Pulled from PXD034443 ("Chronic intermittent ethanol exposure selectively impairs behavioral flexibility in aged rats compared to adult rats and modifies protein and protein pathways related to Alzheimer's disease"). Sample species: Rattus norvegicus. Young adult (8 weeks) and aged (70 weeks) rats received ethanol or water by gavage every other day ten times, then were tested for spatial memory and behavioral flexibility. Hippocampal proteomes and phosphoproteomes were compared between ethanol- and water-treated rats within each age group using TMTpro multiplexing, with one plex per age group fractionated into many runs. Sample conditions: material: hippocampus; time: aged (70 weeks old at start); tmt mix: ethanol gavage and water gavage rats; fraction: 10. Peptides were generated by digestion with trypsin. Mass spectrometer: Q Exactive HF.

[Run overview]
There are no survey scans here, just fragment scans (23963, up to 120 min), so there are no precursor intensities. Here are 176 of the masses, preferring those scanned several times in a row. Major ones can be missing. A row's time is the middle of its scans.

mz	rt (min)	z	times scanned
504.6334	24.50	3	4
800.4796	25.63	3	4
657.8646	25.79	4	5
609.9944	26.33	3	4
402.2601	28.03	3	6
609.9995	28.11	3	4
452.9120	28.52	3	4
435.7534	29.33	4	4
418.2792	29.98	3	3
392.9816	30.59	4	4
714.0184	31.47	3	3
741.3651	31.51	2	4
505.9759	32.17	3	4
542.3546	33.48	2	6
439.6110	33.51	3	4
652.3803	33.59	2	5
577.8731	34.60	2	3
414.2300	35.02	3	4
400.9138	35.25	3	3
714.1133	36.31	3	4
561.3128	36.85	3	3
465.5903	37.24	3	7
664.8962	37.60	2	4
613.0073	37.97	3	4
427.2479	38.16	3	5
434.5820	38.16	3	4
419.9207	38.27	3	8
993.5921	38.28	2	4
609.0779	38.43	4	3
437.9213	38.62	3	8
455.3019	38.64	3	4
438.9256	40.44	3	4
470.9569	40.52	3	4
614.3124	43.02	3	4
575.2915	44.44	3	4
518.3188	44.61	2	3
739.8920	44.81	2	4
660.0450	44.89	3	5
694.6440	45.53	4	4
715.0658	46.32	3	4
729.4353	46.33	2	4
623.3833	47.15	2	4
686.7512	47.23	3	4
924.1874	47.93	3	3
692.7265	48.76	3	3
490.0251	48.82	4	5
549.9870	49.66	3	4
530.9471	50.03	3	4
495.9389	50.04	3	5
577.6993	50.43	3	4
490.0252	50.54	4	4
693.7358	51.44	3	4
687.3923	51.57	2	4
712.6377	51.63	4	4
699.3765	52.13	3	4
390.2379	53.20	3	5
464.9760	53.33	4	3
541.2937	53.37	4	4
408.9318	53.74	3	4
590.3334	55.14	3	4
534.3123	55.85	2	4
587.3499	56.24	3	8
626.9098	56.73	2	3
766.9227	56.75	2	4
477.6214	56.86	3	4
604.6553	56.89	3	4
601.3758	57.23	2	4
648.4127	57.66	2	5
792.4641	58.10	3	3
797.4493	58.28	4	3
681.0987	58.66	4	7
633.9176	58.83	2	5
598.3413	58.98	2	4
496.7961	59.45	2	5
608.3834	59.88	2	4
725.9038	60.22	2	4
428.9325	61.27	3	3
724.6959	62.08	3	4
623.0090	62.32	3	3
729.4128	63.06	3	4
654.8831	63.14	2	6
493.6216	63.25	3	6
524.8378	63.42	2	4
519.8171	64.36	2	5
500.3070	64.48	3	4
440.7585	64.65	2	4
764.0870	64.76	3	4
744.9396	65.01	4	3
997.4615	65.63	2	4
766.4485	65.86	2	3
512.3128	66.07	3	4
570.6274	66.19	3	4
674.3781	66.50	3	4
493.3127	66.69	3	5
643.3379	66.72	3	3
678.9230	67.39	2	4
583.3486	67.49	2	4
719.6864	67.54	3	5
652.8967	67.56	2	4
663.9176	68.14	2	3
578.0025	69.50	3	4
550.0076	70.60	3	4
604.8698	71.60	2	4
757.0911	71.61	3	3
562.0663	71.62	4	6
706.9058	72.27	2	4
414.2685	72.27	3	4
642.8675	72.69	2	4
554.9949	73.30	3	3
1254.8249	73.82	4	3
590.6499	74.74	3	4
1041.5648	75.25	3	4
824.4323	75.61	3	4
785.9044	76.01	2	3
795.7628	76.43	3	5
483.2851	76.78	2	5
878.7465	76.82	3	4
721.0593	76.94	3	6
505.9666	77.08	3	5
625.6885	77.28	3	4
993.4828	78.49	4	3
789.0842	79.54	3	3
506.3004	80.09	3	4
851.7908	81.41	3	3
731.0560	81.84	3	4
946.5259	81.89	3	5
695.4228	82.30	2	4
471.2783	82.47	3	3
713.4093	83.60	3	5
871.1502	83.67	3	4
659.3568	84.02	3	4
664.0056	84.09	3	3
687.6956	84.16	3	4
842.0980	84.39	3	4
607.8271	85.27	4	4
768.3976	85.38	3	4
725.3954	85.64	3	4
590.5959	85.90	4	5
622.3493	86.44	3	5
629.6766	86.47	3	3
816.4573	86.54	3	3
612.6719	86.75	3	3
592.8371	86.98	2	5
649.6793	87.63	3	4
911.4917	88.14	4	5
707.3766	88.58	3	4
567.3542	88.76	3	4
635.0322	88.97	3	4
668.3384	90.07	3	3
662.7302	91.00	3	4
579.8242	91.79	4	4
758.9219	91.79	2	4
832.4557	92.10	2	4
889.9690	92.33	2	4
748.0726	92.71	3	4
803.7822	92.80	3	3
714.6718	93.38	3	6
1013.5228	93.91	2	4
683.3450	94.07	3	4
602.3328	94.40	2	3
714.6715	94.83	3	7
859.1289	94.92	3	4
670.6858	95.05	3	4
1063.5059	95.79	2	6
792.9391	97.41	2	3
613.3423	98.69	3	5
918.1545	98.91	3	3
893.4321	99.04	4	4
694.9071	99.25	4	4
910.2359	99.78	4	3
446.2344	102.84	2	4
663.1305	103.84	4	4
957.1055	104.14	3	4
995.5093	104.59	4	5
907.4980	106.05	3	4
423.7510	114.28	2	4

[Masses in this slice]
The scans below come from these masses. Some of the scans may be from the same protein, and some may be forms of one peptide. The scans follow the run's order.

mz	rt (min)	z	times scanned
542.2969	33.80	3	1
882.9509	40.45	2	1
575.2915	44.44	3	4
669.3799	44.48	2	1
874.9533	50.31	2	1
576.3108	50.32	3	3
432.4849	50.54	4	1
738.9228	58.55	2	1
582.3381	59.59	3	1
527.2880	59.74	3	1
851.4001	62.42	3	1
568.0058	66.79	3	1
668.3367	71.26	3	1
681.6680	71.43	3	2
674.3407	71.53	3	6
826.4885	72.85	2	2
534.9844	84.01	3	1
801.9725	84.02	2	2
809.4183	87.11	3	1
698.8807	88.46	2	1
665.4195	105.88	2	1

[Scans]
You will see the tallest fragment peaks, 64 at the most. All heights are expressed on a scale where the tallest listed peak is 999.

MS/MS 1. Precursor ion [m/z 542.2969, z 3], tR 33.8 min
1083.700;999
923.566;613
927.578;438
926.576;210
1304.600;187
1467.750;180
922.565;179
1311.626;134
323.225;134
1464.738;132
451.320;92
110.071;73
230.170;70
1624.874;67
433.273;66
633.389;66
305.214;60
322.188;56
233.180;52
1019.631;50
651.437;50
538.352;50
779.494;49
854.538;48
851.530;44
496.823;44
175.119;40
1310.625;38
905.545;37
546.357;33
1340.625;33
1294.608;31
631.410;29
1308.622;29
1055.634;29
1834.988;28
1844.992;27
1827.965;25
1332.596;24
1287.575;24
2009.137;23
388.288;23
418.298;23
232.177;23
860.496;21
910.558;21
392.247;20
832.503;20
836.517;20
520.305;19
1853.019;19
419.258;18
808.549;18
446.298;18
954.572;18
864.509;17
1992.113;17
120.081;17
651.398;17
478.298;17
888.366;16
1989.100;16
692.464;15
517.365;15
Explained peaks: precursor 1624.874; cleaved tag 305.214; y(2) 322.188; y(1) 175.119; F immonium 120.081; y(6) 888.366
Ranking:
  [TMTpro]-K[TMTpro]NYC[Carbamidomethyl]EFR	0.70
  something unlisted	0.30

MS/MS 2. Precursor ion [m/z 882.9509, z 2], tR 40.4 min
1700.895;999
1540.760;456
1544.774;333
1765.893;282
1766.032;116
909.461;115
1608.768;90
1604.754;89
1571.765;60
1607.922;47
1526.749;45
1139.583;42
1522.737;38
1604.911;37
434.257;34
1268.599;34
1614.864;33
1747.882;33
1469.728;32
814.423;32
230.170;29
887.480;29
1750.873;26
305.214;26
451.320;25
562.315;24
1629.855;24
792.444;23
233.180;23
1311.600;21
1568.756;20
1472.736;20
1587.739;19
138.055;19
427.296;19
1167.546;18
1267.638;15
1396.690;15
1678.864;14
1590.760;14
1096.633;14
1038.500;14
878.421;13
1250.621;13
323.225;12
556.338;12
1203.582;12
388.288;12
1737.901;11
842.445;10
Explained peaks: b(5) 909.461; y(7)-CH4SO 1139.583; b(1) 434.257; cleaved tag 305.214; y(1) 451.320; b(2) 562.315; y(4)-CH4SO 792.444; b(7) 1167.546; y(8)-CH4SO 1267.638; b(6) 1038.500; y(7) 1203.582
Ranking:
  [TMTpro]-EQPLDEEM[Oxidation]K[TMTpro] + a sodium ion in place of a proton (+21.982 Da) (site open)	0.40
  something unlisted	0.60

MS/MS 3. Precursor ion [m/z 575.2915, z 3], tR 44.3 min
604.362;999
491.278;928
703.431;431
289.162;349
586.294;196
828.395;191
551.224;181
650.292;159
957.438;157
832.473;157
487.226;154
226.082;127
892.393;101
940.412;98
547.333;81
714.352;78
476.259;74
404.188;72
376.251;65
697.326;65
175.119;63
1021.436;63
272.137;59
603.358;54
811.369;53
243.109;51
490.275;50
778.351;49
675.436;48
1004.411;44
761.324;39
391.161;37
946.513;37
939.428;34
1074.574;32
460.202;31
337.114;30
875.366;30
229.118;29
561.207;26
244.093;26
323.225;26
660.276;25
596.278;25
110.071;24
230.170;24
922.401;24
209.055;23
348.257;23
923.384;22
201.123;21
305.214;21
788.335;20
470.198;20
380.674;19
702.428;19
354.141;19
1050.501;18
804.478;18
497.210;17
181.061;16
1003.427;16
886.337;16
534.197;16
Explained peaks: b(3) 604.362; b(2) 491.278; b(4) 703.431; y(2) 289.162; y(5)-CH4SO 586.294; y(7)-CH4SO 828.395; y(4) 551.224; y(5) 650.292; y(8)-CH4SO 957.438; b(5) 832.473; y(4)-CH4SO 487.226; int(EN-H2O) 226.082; y(7) 892.393; y(6)-CH4SO 714.352; y(3) 404.188; b(1) 376.251; y(1) 175.119; y(8) 1021.436; y(2)-NH3 272.137; int(NQ) 243.109; y(6) 778.351; a(4) 675.436; y(8)-NH3 1004.411; y(6)-NH3 761.324; b(6) 946.513; b(7) 1074.574; y(7)-NH3 875.366; int(DI) 229.118; int(EN) 244.093; a(1) 348.257; int(DI-CO) 201.123; cleaved tag 305.214; y(6)-H2O^2 380.674; a(5) 804.478; y(8)-H2O 1003.427; y(4)-NH3 534.197
Ranking:
  [TMTpro]-ADIVENQVM[Oxidation]DNR	0.99

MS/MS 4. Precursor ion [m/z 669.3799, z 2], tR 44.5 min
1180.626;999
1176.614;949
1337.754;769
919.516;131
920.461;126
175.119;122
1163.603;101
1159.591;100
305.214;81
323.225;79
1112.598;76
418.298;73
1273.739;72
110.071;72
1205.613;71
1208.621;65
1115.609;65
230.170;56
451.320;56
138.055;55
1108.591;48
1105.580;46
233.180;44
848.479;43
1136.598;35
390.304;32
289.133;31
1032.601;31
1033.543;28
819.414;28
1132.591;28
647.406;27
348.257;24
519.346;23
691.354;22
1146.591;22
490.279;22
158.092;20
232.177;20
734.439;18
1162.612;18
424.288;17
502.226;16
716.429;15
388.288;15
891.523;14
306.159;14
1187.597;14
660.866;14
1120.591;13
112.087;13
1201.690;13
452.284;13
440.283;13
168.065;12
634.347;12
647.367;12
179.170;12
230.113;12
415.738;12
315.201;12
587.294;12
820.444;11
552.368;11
Explained peaks: precursor 1337.754; b(6) 919.516; y(8) 920.461; y(1) 175.119; cleaved tag 305.214; b(1) 418.298; b(5) 848.479; a(1) 390.304; y(2)-NH3 289.133; b(7) 1032.601; y(7) 819.414; b(3) 647.406; b(2) 519.346; y(6) 691.354; y(4) 490.279; y(1)-NH3 158.092; b(4) 734.439; b(4)-H2O 716.429; a(6) 891.523; y(2) 306.159; precursor-NH3^2 660.866; R-NH3 immonium 112.087; y(5)-NH3 587.294
Ranking:
  [TMTpro]-ITQSNAIMR	0.99

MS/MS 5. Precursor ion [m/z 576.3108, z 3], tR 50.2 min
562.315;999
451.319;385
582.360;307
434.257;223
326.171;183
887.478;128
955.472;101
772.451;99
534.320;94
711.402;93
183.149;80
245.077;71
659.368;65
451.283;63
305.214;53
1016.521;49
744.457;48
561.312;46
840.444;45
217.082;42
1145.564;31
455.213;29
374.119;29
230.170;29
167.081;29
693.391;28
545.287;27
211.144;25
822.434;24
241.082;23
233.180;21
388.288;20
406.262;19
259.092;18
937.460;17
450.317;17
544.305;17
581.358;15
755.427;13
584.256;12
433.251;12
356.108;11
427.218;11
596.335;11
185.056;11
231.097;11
Explained peaks: b(2) 562.315; y(1) 451.319; y(2) 582.360; b(1) 434.257; int(PLD) 326.171; b(5) 887.478; y(5) 955.472; b(4) 772.451; a(2) 534.320; y(3) 711.402; int(PL-CO) 183.149; int(DE) 245.077; b(3) 659.368; cleaved tag 305.214; b(6) 1016.521; a(4) 744.457; y(4) 840.444; int(DE-CO) 217.082; b(7) 1145.564; int(PLDE) 455.213; int(DEE) 374.119; y(3)-H2O 693.391; b(2)-NH3 545.287; int(PL) 211.144; y(4)-H2O 822.434; int(EE-H2O) 241.082; a(1) 406.262; int(EE) 259.092; y(5)-H2O 937.460; b(2)-H2O 544.305; b(4)-NH3 755.427; int(PLDEE) 584.256; int(DEE-H2O) 356.108; int(EE-CO) 231.097
Ranking:
  [TMTpro]-EQPLDEEMK[TMTpro]	0.99

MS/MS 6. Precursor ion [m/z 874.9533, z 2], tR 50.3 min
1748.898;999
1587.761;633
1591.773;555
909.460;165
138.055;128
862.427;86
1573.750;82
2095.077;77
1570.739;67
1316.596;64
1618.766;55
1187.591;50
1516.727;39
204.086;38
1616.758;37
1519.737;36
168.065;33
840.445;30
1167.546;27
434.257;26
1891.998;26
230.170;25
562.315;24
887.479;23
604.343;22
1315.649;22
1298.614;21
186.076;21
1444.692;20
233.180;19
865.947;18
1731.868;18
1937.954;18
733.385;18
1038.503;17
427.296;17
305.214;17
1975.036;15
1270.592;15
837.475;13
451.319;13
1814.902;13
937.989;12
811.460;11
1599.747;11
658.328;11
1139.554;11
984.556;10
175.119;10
Explained peaks: precursor 1748.898; b(5) 909.460; y(7) 1187.591; y(4) 840.445; b(7) 1167.546; b(1) 434.257; b(2) 562.315; y(8) 1315.649; y(8)-NH3 1298.614; precursor-H2O^2 865.947; b(6) 1038.503; cleaved tag 305.214; y(1) 451.319; y(8)^2 658.328; a(7) 1139.554
Ranking:
  [TMTpro]-EQPLDEEMK[TMTpro], carrying a sodium ion in place of a proton (+21.982 Da) at an undetermined site	0.40
  something unlisted	0.60

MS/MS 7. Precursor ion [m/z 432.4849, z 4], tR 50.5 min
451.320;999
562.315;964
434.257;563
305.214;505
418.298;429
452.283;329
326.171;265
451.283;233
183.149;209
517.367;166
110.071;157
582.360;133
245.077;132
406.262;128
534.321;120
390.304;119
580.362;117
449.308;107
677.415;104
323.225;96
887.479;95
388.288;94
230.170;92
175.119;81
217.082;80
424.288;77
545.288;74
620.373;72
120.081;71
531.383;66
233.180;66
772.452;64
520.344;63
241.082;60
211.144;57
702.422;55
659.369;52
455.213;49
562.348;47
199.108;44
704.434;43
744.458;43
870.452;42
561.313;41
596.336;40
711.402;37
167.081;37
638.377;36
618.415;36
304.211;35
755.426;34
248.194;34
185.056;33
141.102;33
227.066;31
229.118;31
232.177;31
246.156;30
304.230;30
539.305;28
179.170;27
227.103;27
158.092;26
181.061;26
The same neutral mass as scan 5, in a different charge state and at about the same time. Shared peaks include scan 5's b(1), b(2), b(3), b(4), b(5), y(1), y(2) and y(3).
Explained peaks: y(1) 451.320; b(2) 562.315; b(1) 434.257; cleaved tag 305.214; int(PLD) 326.171; int(PL-CO) 183.149; y(2) 582.360; int(DE) 245.077; a(1) 406.262; a(2) 534.321; b(5) 887.479; int(DE-CO) 217.082; b(2)-NH3 545.288; b(4) 772.452; int(PL) 211.144; b(3) 659.369; int(PLDE) 455.213; a(4) 744.458; b(5)-NH3 870.452; y(3) 711.402; b(4)-NH3 755.426; int(DE-H2O) 227.066; int(LD) 229.118
Ranking:
  [TMTpro]-EQPLDEEMK[TMTpro]	0.99

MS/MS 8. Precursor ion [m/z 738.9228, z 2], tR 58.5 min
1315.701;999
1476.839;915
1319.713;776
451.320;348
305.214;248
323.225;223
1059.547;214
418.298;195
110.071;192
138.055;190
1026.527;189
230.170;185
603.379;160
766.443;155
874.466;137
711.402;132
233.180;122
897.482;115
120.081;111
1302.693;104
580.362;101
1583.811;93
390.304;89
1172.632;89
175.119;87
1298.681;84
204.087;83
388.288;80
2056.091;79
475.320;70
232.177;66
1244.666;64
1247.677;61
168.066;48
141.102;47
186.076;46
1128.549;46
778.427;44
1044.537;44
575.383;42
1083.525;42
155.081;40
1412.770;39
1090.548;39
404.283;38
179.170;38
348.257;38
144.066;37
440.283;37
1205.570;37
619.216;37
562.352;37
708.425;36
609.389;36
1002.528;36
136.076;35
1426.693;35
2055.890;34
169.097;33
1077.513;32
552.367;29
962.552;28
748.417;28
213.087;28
Explained peaks: precursor 1476.839; y(1) 451.320; cleaved tag 305.214; y(6) 1059.547; b(1) 418.298; b(6) 1026.527; b(3) 603.379; b(4) 766.443; y(4) 874.466; y(3) 711.402; b(5) 897.482; y(2) 580.362; a(1) 390.304; b(2) 475.320; a(3) 575.383; y(2)-H2O 562.352; y(5) 1002.528; Y immonium 136.076
Ranking:
  [TMTpro]-LGQYMEK[TMTpro]	0.99

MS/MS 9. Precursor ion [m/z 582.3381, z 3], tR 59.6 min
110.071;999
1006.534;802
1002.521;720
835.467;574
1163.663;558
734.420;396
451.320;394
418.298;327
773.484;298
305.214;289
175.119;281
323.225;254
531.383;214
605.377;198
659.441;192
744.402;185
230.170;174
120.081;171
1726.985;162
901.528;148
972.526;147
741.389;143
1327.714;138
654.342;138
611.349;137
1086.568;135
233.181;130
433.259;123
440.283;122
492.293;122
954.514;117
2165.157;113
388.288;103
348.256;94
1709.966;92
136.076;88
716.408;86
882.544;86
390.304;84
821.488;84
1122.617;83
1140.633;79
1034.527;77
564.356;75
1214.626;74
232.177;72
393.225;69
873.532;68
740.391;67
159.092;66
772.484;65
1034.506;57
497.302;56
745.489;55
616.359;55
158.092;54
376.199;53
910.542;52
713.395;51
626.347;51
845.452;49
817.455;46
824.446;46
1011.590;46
Explained peaks: H immonium 110.071; y(7) 835.467; y(6) 734.420; b(1) 418.298; b(4) 773.484; cleaved tag 305.214; y(1) 175.119; b(2) 531.383; y(5) 605.377; b(3) 659.441; F immonium 120.081; y(8) 972.526; y(11) 1327.714; y(9) 1086.568; y(4) 492.293; y(8)-H2O 954.514; y(6)-H2O 716.408; a(5) 882.544; a(1) 390.304; b(7)-H2O 1122.617; b(7) 1140.633; y(10) 1214.626; y(3) 393.225; a(4) 745.489; y(1)-NH3 158.092; y(3)-NH3 376.199; b(5) 910.542; y(7)-H2O 817.455; b(6) 1011.590
Ranking:
  [TMTpro]-ILQNHTEIVFAR	0.99

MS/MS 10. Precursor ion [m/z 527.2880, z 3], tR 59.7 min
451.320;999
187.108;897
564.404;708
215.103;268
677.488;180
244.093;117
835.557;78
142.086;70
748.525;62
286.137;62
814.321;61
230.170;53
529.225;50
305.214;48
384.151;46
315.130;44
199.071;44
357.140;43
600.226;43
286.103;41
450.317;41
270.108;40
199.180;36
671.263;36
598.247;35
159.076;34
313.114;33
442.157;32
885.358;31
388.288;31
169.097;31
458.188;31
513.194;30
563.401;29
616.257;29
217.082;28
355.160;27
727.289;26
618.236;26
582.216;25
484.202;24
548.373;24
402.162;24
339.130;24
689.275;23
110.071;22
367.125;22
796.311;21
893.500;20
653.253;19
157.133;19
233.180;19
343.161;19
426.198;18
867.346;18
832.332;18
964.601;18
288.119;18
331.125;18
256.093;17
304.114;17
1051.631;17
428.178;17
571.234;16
Explained peaks: y(1) 451.320; a(2) 187.108; y(2) 564.404; b(2) 215.103; y(3) 677.488; int(AGD) 244.093; y(5) 835.557; y(4) 748.525; b(3) 286.137; b(9)-H2O 814.321; b(6) 529.225; cleaved tag 305.214; int(AGDA) 315.130; int(SE-H2O) 199.071; int(SES-H2O) 286.103; int(ASE-H2O) 270.108; b(7)-H2O 598.247; int(AS) 159.076; b(10)-H2O 885.358; b(5) 458.188; b(7) 616.257; int(SE) 217.082; b(8)-H2O 727.289; b(4) 343.161; b(9) 832.332; y(6) 964.601; int(ASE) 288.119; int(GDAS) 331.125; int(SES) 304.114; y(7) 1051.631
Ranking:
  DVAGDASESALLK[TMTpro]	0.99

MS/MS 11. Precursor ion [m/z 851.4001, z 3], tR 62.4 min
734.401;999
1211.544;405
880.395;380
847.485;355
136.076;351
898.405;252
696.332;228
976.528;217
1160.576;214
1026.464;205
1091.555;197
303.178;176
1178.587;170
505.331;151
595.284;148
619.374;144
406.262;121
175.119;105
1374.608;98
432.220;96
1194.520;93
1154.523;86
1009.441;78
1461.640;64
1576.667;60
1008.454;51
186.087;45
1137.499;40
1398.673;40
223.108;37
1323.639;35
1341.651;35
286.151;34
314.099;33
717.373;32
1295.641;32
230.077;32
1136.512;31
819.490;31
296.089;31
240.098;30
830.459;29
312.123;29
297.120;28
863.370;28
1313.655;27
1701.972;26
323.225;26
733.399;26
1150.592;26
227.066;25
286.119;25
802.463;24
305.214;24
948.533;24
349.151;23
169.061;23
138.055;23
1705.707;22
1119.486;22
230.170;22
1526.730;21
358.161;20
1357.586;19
Explained peaks: b(4) 734.401; y(9) 1211.544; y(6)-H2O 880.395; b(5) 847.485; Y immonium 136.076; y(6) 898.405; y(5) 696.332; b(6) 976.528; b(8)-H2O 1160.576; y(7) 1026.464; b(7) 1091.555; y(2) 303.178; b(8) 1178.587; b(2) 505.331; y(4) 595.284; b(3) 619.374; b(1) 406.262; y(1) 175.119; y(10) 1374.608; y(3) 432.220; y(9)-NH3 1194.520; y(8) 1154.523; y(7)-NH3 1009.441; y(11) 1461.640; y(12) 1576.667; y(7)-H2O 1008.454; int(GQ) 186.087; y(8)-NH3 1137.499; b(10) 1398.673; b(9)-H2O 1323.639; b(9) 1341.651; y(2)-NH3 286.151; b(4)-NH3 717.373; int(ND) 230.077; y(8)-H2O 1136.512; a(5) 819.490; b(5)-NH3 830.459; a(9) 1313.655; a(8) 1150.592; cleaved tag 305.214; a(6) 948.533; int(YGQ) 349.151; y(13) 1705.707; b(11) 1526.730; int(DLE) 358.161; y(10)-NH3 1357.586
Ranking:
  [TMTpro]-TVNDLEDSYGQQW[Oxidation]TYEQR	0.90

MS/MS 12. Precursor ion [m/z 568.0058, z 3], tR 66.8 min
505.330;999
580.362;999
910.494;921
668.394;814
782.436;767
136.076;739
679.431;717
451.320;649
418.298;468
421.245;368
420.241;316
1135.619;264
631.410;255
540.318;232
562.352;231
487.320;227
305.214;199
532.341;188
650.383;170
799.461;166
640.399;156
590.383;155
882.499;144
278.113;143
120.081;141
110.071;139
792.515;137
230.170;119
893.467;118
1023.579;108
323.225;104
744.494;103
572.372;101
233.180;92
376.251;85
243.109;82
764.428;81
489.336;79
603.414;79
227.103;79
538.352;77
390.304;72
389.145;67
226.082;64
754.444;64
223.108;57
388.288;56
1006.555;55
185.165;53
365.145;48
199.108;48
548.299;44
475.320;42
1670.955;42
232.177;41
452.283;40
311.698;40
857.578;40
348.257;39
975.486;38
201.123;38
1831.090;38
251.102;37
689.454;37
Explained peaks: b(2) 505.330; y(2) 580.362; b(5) 910.494; b(3) 668.394; b(4) 782.436; Y immonium 136.076; y(3) 679.431; y(1) 451.320; b(1) 418.298; y(2)-H2O 562.352; b(2)-H2O 487.320; cleaved tag 305.214; b(3)-H2O 650.383; a(3) 640.399; a(5) 882.499; int(YN) 278.113; y(4) 792.515; b(5)-NH3 893.467; b(6) 1023.579; int(NQ) 243.109; b(4)-H2O 764.428; a(1) 390.304; a(4) 754.444; int(SY-CO) 223.108; b(6)-NH3 1006.555; int(SYN) 365.145; int(SY) 251.102
Ranking:
  [TMTpro]-LSYNQLVEK[TMTpro]	0.99

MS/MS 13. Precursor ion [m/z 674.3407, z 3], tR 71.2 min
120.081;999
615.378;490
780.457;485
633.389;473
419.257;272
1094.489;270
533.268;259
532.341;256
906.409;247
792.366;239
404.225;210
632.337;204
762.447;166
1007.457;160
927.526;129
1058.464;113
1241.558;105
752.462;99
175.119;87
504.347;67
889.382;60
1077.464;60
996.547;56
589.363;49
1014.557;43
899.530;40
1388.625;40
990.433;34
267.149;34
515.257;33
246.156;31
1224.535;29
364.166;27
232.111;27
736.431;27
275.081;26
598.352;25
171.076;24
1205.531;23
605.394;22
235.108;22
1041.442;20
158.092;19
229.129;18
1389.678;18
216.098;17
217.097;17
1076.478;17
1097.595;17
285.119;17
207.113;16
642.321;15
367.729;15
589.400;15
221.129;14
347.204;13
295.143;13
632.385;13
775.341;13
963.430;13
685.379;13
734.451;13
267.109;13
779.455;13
Explained peaks: F immonium 120.081; b(3)-H2O 615.378; b(4) 780.457; b(3) 633.389; b(1) 419.257; y(10) 1094.489; y(5) 533.268; b(2) 532.341; y(8) 906.409; y(7) 792.366; y(4) 404.225; y(6) 632.337; b(4)-H2O 762.447; y(9) 1007.457; b(5) 927.526; y(11) 1241.558; a(4) 752.462; y(1) 175.119; a(2) 504.347; y(8)-NH3 889.382; y(10)-NH3 1077.464; b(6)-H2O 996.547; b(6) 1014.557; a(5) 899.530; y(12) 1388.625; y(9)-NH3 990.433; int(FF-CO) 267.149; y(5)-H2O 515.257; y(2) 246.156; y(11)-NH3 1224.535; int(NC[Carbamidomethyl]) 275.081; a(3) 605.394; int(FS) 235.108; y(1)-NH3 158.092; y(2)-NH3 229.129; b(9) 1389.678; int(TN) 216.098; int(FS-H2O) 217.097; y(10)-H2O 1076.478; b(7)-H2O 1097.595; int(FS-CO) 207.113; y(3) 347.204; int(FF) 295.143; y(7)-NH3 775.341
Ranking:
  [TMTpro]-NITFFSTNC[Carbamidomethyl]VEGTAR	0.99

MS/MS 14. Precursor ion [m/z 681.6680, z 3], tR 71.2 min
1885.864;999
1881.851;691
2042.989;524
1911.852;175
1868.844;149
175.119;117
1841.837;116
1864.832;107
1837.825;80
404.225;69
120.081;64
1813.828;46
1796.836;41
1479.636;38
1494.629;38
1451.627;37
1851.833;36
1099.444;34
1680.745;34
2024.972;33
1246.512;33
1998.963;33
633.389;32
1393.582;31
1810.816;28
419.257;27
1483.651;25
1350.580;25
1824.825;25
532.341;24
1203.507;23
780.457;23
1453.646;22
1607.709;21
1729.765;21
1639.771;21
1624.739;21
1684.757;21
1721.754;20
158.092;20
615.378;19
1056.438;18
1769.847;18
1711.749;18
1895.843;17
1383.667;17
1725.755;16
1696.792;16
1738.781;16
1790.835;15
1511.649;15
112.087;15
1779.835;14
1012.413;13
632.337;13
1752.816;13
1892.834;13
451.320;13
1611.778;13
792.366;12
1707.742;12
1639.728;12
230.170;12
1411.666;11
Explained peaks: nothing assigned
Ranking: no reliable match

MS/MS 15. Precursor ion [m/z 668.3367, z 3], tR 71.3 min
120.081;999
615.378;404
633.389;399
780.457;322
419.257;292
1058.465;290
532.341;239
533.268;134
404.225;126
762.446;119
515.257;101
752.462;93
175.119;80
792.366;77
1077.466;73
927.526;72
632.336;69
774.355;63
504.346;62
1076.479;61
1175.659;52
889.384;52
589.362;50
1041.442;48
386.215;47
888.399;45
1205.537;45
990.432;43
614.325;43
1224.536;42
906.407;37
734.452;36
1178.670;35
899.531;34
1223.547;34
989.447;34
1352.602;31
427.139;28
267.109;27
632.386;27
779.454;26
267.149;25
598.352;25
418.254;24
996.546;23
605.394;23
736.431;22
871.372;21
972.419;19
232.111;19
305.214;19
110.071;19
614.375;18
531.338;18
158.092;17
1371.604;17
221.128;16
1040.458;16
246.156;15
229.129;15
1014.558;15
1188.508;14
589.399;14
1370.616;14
Against scan 13, the neutral mass is about 18.01 Da lighter. The peaks in common include scan 13's b(6), y(1), y(2), y(4), y(5), y(6), y(7) and y(8). Moved by the same mass: that scan's y(9) to 989.447, y(10) to 1076.479, y(11) to 1223.547, y(12) to 1370.616.
Explained peaks: F immonium 120.081; b(3)-H2O 615.378; b(3) 633.389; b(4) 780.457; b(1) 419.257; y(10)-H2O 1058.465; b(2) 532.341; y(5) 533.268; y(4) 404.225; b(4)-H2O 762.446; y(5)-H2O 515.257; a(4) 752.462; y(1) 175.119; y(7) 792.366; b(5) 927.526; y(6) 632.336; y(7)-H2O 774.355; a(2) 504.346; y(10) 1076.479; y(8)-NH3 889.384; y(4)-H2O 386.215; y(8)-H2O 888.399; y(11)-H2O 1205.537; y(6)-H2O 614.325; y(8) 906.407; a(5) 899.531; y(11) 1223.547; y(9) 989.447; y(12)-H2O 1352.602; b(6)-H2O 996.546; a(3) 605.394; y(9)-NH3 972.419; cleaved tag 305.214; y(1)-NH3 158.092; y(2) 246.156; y(2)-NH3 229.129; b(6) 1014.558; y(12) 1370.616
Ranking:
  [TMTpro]-NITFFST[Dehydrated]NC[Carbamidomethyl]VEGTAR	0.85
  something unlisted	0.15

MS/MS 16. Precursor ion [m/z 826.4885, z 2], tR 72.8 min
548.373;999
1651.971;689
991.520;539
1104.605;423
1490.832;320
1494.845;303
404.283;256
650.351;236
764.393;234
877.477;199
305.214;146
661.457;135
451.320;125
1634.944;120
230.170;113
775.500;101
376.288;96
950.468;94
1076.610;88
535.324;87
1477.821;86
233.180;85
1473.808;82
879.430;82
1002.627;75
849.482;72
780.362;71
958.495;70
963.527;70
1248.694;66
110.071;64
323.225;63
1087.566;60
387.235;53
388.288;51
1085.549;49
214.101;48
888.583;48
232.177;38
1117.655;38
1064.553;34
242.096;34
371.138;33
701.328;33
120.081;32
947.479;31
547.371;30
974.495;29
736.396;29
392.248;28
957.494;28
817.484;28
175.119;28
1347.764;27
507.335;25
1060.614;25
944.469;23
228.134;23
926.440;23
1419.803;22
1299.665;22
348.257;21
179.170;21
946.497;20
Explained peaks: y(2) 548.373; precursor 1651.971; b(6) 991.520; b(7) 1104.605; b(1) 404.283; b(3) 650.351; b(4) 764.393; b(5) 877.477; cleaved tag 305.214; y(3) 661.457; y(1) 451.320; y(4) 775.500; a(1) 376.288; a(7) 1076.610; b(2) 535.324; y(6) 1002.627; a(5) 849.482; a(6) 963.527; y(8) 1248.694; y(5) 888.583; y(7) 1117.655; b(6)-NH3 974.495; a(4) 736.396; precursor-H2O^2 817.484; int(NL) 228.134
Ranking:
  [TMTpro]-VMDNLNLPK[TMTpro]	0.90
Likely interfering peptide: [TMTpro]-SNC[Carbamidomethyl]NVAIINVGAPAAGMNAAVR (3+), giving y(1) 175.119; b(4) 780.362; b(5) 879.430; b(6) 950.468; y(10) 957.494; y(12) 1085.549

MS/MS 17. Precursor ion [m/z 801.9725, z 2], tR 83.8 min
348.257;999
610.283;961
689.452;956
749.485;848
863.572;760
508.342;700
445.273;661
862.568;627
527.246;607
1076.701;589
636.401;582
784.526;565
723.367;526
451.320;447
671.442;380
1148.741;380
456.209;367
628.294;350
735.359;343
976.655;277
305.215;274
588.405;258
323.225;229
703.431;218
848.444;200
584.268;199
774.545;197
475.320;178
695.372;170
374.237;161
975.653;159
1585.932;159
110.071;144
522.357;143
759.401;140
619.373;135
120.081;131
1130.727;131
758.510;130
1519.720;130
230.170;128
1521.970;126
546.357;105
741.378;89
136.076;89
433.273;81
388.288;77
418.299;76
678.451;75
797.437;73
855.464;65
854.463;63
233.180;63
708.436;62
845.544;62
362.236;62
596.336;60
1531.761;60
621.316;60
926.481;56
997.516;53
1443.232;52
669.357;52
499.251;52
Explained peaks: b(3)-H2O 610.283; y(4) 749.485; y(2) 508.342; y(5) 862.568; b(2) 527.246; y(7) 1076.701; y(3) 636.401; b(4)-H2O 723.367; y(1) 451.320; b(1) 456.209; b(3) 628.294; cleaved tag 305.215; y(6) 975.653; y(3)-NH3 619.373; b(4) 741.378; b(5) M+1 855.464; b(5) 854.463; y(5)-NH3 845.544; a(2) 499.251
Ranking:
  [TMTpro]-C[Trioxidation]ATILLQGK[TMTpro]	0.90

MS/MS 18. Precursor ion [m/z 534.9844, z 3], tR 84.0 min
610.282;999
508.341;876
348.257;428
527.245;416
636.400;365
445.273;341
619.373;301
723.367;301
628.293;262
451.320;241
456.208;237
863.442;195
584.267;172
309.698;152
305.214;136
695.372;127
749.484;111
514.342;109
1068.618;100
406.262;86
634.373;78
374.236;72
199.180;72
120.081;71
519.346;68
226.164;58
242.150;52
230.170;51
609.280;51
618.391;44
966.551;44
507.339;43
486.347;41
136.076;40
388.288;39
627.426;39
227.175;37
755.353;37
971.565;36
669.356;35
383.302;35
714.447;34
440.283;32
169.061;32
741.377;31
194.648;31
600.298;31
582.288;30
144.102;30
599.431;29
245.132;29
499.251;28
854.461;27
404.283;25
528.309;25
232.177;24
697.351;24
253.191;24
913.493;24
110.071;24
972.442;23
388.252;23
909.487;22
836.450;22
Same neutral mass as scan 17, at another charge and at about the same time. The peaks in common include that scan's b(2), b(3), b(4), b(5), y(1), y(2), y(3) and y(4).
Explained peaks: b(3)-H2O 610.282; y(2) 508.341; b(2) 527.245; y(3) 636.400; y(3)-NH3 619.373; b(4)-H2O 723.367; b(3) 628.293; y(1) 451.320; b(1) 456.208; cleaved tag 305.214; y(4) 749.484; int(IL-CO) 199.180; y(1)^2 226.164; int(LQ) 242.150; y(3)-H2O 618.391; int(IL) 227.175; b(4) 741.377; a(3) 600.298; a(2) 499.251; b(5) 854.461; b(5)-H2O 836.450
Ranking:
  [TMTpro]-C[Trioxidation]ATILLQGK[TMTpro]	0.90

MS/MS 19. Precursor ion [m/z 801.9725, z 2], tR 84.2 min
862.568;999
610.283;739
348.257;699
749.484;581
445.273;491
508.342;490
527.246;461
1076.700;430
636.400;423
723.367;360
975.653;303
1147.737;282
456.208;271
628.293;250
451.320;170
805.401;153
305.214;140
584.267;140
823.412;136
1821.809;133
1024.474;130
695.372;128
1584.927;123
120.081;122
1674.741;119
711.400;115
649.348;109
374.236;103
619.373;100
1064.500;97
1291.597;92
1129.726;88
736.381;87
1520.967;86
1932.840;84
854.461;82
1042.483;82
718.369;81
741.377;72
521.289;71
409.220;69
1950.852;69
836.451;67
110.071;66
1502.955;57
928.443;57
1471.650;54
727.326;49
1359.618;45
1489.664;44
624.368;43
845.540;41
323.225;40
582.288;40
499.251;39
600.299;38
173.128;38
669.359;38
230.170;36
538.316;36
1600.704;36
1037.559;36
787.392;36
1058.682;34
Same precursor as scan 17 and at about the same time. Shared peaks include scan 17's b(5), y(1), y(2), y(3), y(4), y(5), y(6) and y(7).
Explained peaks: y(5) 862.568; b(3)-H2O 610.283; y(4) 749.484; y(2) 508.342; b(2) 527.246; y(7) 1076.700; y(3) 636.400; b(4)-H2O 723.367; y(6) 975.653; y(8) 1147.737; b(1) 456.208; b(3) 628.293; y(1) 451.320; cleaved tag 305.214; y(3)-NH3 619.373; y(8)-H2O 1129.726; b(5) 854.461; b(4) 741.377; b(5)-H2O 836.451; y(5)-NH3 845.540; a(2) 499.251; a(3) 600.299; y(7)-H2O 1058.682
Ranking:
  [TMTpro]-C[Trioxidation]ATILLQGK[TMTpro]	0.90

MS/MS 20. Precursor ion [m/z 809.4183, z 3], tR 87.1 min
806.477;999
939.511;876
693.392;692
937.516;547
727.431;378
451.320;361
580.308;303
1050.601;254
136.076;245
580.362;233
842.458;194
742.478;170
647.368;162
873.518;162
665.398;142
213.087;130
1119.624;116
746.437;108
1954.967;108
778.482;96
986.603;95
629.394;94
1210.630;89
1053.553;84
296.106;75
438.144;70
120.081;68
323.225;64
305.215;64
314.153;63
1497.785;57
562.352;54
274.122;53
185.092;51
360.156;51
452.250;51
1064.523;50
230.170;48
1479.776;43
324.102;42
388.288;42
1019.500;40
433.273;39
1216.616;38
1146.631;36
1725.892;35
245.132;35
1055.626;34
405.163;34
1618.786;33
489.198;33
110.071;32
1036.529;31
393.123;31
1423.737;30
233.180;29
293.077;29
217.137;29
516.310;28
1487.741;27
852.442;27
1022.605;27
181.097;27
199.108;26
Explained peaks: b(4) 806.477; y(5) 939.511; b(3) 693.392; b(5) 937.516; y(3) 727.431; y(1) 451.320; b(2) 580.308; b(6) 1050.601; Y immonium 136.076; y(2) 580.362; y(4) 842.458; b(4)-CH4SO 742.478; b(5)-CH4SO 873.518; a(3) 665.398; int(PD) 213.087; a(4) 778.482; b(6)-CH4SO 986.603; b(3)-CH4SO 629.394; b(7) 1210.630; y(6) 1053.553; int(C[Carbamidomethyl]Y-CO) 296.106; int(C[Carbamidomethyl]YN) 438.144; F immonium 120.081; cleaved tag 305.215; y(2)-H2O 562.352; int(LC[Carbamidomethyl]) 274.122; int(PD-CO) 185.092; int(PDF) 360.156; b(1) 452.250; int(C[Carbamidomethyl]Y) 324.102; y(7) 1216.616; b(7)-CH4SO 1146.631; int(IM) 245.132; int(MLC[Carbamidomethyl]) 405.163; int(PDFE) 489.198; y(6)-NH3 1036.529; b(9)-CH4SO 1423.737; int(IM-CO) 217.137; b(2)-CH4SO 516.310; b(9) 1487.741; a(6) 1022.605
Ranking:
  [TMTpro]-M[Oxidation]QLIMLC[Carbamidomethyl]YNPDFEK[TMTpro]	0.99

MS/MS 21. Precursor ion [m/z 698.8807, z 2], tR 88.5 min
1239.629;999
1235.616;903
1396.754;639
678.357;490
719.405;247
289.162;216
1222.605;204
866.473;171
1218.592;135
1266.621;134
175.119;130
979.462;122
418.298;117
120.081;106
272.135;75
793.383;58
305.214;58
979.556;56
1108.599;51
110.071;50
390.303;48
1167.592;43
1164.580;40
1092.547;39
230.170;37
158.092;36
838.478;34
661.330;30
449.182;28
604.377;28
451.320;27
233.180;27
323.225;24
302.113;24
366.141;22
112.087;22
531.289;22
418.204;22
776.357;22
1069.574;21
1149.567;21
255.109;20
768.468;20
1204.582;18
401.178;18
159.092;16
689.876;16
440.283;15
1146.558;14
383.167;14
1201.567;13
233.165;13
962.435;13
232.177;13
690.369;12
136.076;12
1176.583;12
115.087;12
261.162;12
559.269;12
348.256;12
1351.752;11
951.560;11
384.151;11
Explained peaks: precursor 1396.754; y(5) 678.357; b(3) 719.405; y(2) 289.162; b(4) 866.473; y(1) 175.119; y(7) 979.462; b(1) 418.298; F immonium 120.081; y(2)-NH3 272.135; y(6) 793.383; cleaved tag 305.214; b(5) 979.556; b(6) 1108.599; a(1) 390.303; y(1)-NH3 158.092; a(4) 838.478; y(5)-NH3 661.330; int(WDF) 449.182; b(2) 604.377; R-NH3 immonium 112.087; y(4) 531.289; y(3) 418.204; y(6)-NH3 776.357; y(3)-NH3 401.178; W immonium 159.092; precursor-H2O^2 689.876; y(7)-NH3 962.435; precursor-NH3^2 690.369; a(5) 951.560
Ranking:
  [TMTpro]-LWDFIENR	0.99

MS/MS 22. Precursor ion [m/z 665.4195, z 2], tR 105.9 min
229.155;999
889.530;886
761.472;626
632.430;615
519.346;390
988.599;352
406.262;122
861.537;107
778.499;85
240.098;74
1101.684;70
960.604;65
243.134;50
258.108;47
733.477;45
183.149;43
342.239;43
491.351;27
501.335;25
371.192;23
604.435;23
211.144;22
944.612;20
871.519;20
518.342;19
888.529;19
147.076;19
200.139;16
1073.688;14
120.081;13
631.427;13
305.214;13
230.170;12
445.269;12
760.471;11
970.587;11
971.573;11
Explained peaks: y(2) 229.155; b(5) 889.530; b(4) 761.472; b(3) 632.430; b(2) 519.346; b(6) 988.599; b(1) 406.262; a(5) 861.537; int(EQ-H2O) 240.098; b(7) 1101.684; a(6) 960.604; int(LE) 243.134; int(EQ) 258.108; a(4) 733.477; y(3) 342.239; a(2) 491.351; b(2)-H2O 501.335; int(LEQ) 371.192; a(3) 604.435; y(2)-H2O 211.144; b(5)-H2O 871.519; a(7) 1073.688; cleaved tag 305.214; b(6)-H2O 970.587; b(6)-NH3 971.573
Ranking:
  [TMTpro]-TILEQVLPI	0.99

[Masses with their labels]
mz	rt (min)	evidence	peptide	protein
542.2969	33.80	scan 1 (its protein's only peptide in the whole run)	[TMTpro]-K[TMTpro]NYC[Carbamidomethyl]EFR (uncertain)	Vwc2, if the peptide is right (rests on one peptide)
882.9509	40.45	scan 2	[TMTpro]-EQPLDEEM[Oxidation]K[TMTpro] with a sodium ion in place of a proton (+21.982 Da) (unlocalised) (only a guess)	Atp1a3, if the peptide is right
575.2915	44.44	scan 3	[TMTpro]-ADIVENQVM[Oxidation]DNR	Gstm1
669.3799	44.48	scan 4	[TMTpro]-ITQSNAIMR	Gstm1
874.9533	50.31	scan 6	[TMTpro]-EQPLDEEMK[TMTpro] with a sodium ion in place of a proton (+21.982 Da); the site is not settled (only a guess)	Atp1a3, if the peptide is right
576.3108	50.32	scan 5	[TMTpro]-EQPLDEEMK[TMTpro]	Atp1a3
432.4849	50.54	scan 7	[TMTpro]-EQPLDEEMK[TMTpro]	Atp1a3
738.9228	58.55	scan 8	[TMTpro]-LGQYMEK[TMTpro]	Esyt1
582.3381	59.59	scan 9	[TMTpro]-ILQNHTEIVFAR	Atp1a3
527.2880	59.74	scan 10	DVAGDASESALLK[TMTpro]	Atp1a3
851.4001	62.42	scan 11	[TMTpro]-TVNDLEDSYGQQW[Oxidation]TYEQR	Atp1a3
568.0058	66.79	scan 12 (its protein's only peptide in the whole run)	[TMTpro]-LSYNQLVEK[TMTpro]	Mindy1 (rests on one peptide)
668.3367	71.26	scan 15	[TMTpro]-NITFFST[Dehydrated]NC[Carbamidomethyl]VEGTAR	Atp1a3
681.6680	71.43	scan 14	unknown	-
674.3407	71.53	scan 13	[TMTpro]-NITFFSTNC[Carbamidomethyl]VEGTAR	Atp1a3
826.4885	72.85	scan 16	[TMTpro]-VMDNLNLPK[TMTpro]	-
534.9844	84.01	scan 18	[TMTpro]-C[Trioxidation]ATILLQGK[TMTpro]	Atp1a3
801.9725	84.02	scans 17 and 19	[TMTpro]-C[Trioxidation]ATILLQGK[TMTpro]	Atp1a3
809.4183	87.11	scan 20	[TMTpro]-M[Oxidation]QLIMLC[Carbamidomethyl]YNPDFEK[TMTpro]	Gstm1
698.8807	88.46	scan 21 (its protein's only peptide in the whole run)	[TMTpro]-LWDFIENR	Mkrn2 (rests on one peptide)
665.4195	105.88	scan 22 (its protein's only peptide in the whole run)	[TMTpro]-TILEQVLPI	Dnajb1 (rests on one peptide)

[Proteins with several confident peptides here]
- Scans 3, 4 and 20: 3 peptides of Glutathione S-transferase Mu 1 (Gstm1, P04905). These scans cover residues 70-78 and 97-122 of its 218 residues.
- Scans 5, 7, 9, 10, 11, 13, 15, 17, 18 and 19: 6 peptides of Sodium/potassium-transporting ATPase subunit alpha-3 (Atp1a3, P06687). These scans cover residues 231-245, 436-448, 508-525, 671-682 and 884-901 of its 1013 residues. Scans 2 and 6 may belong here too.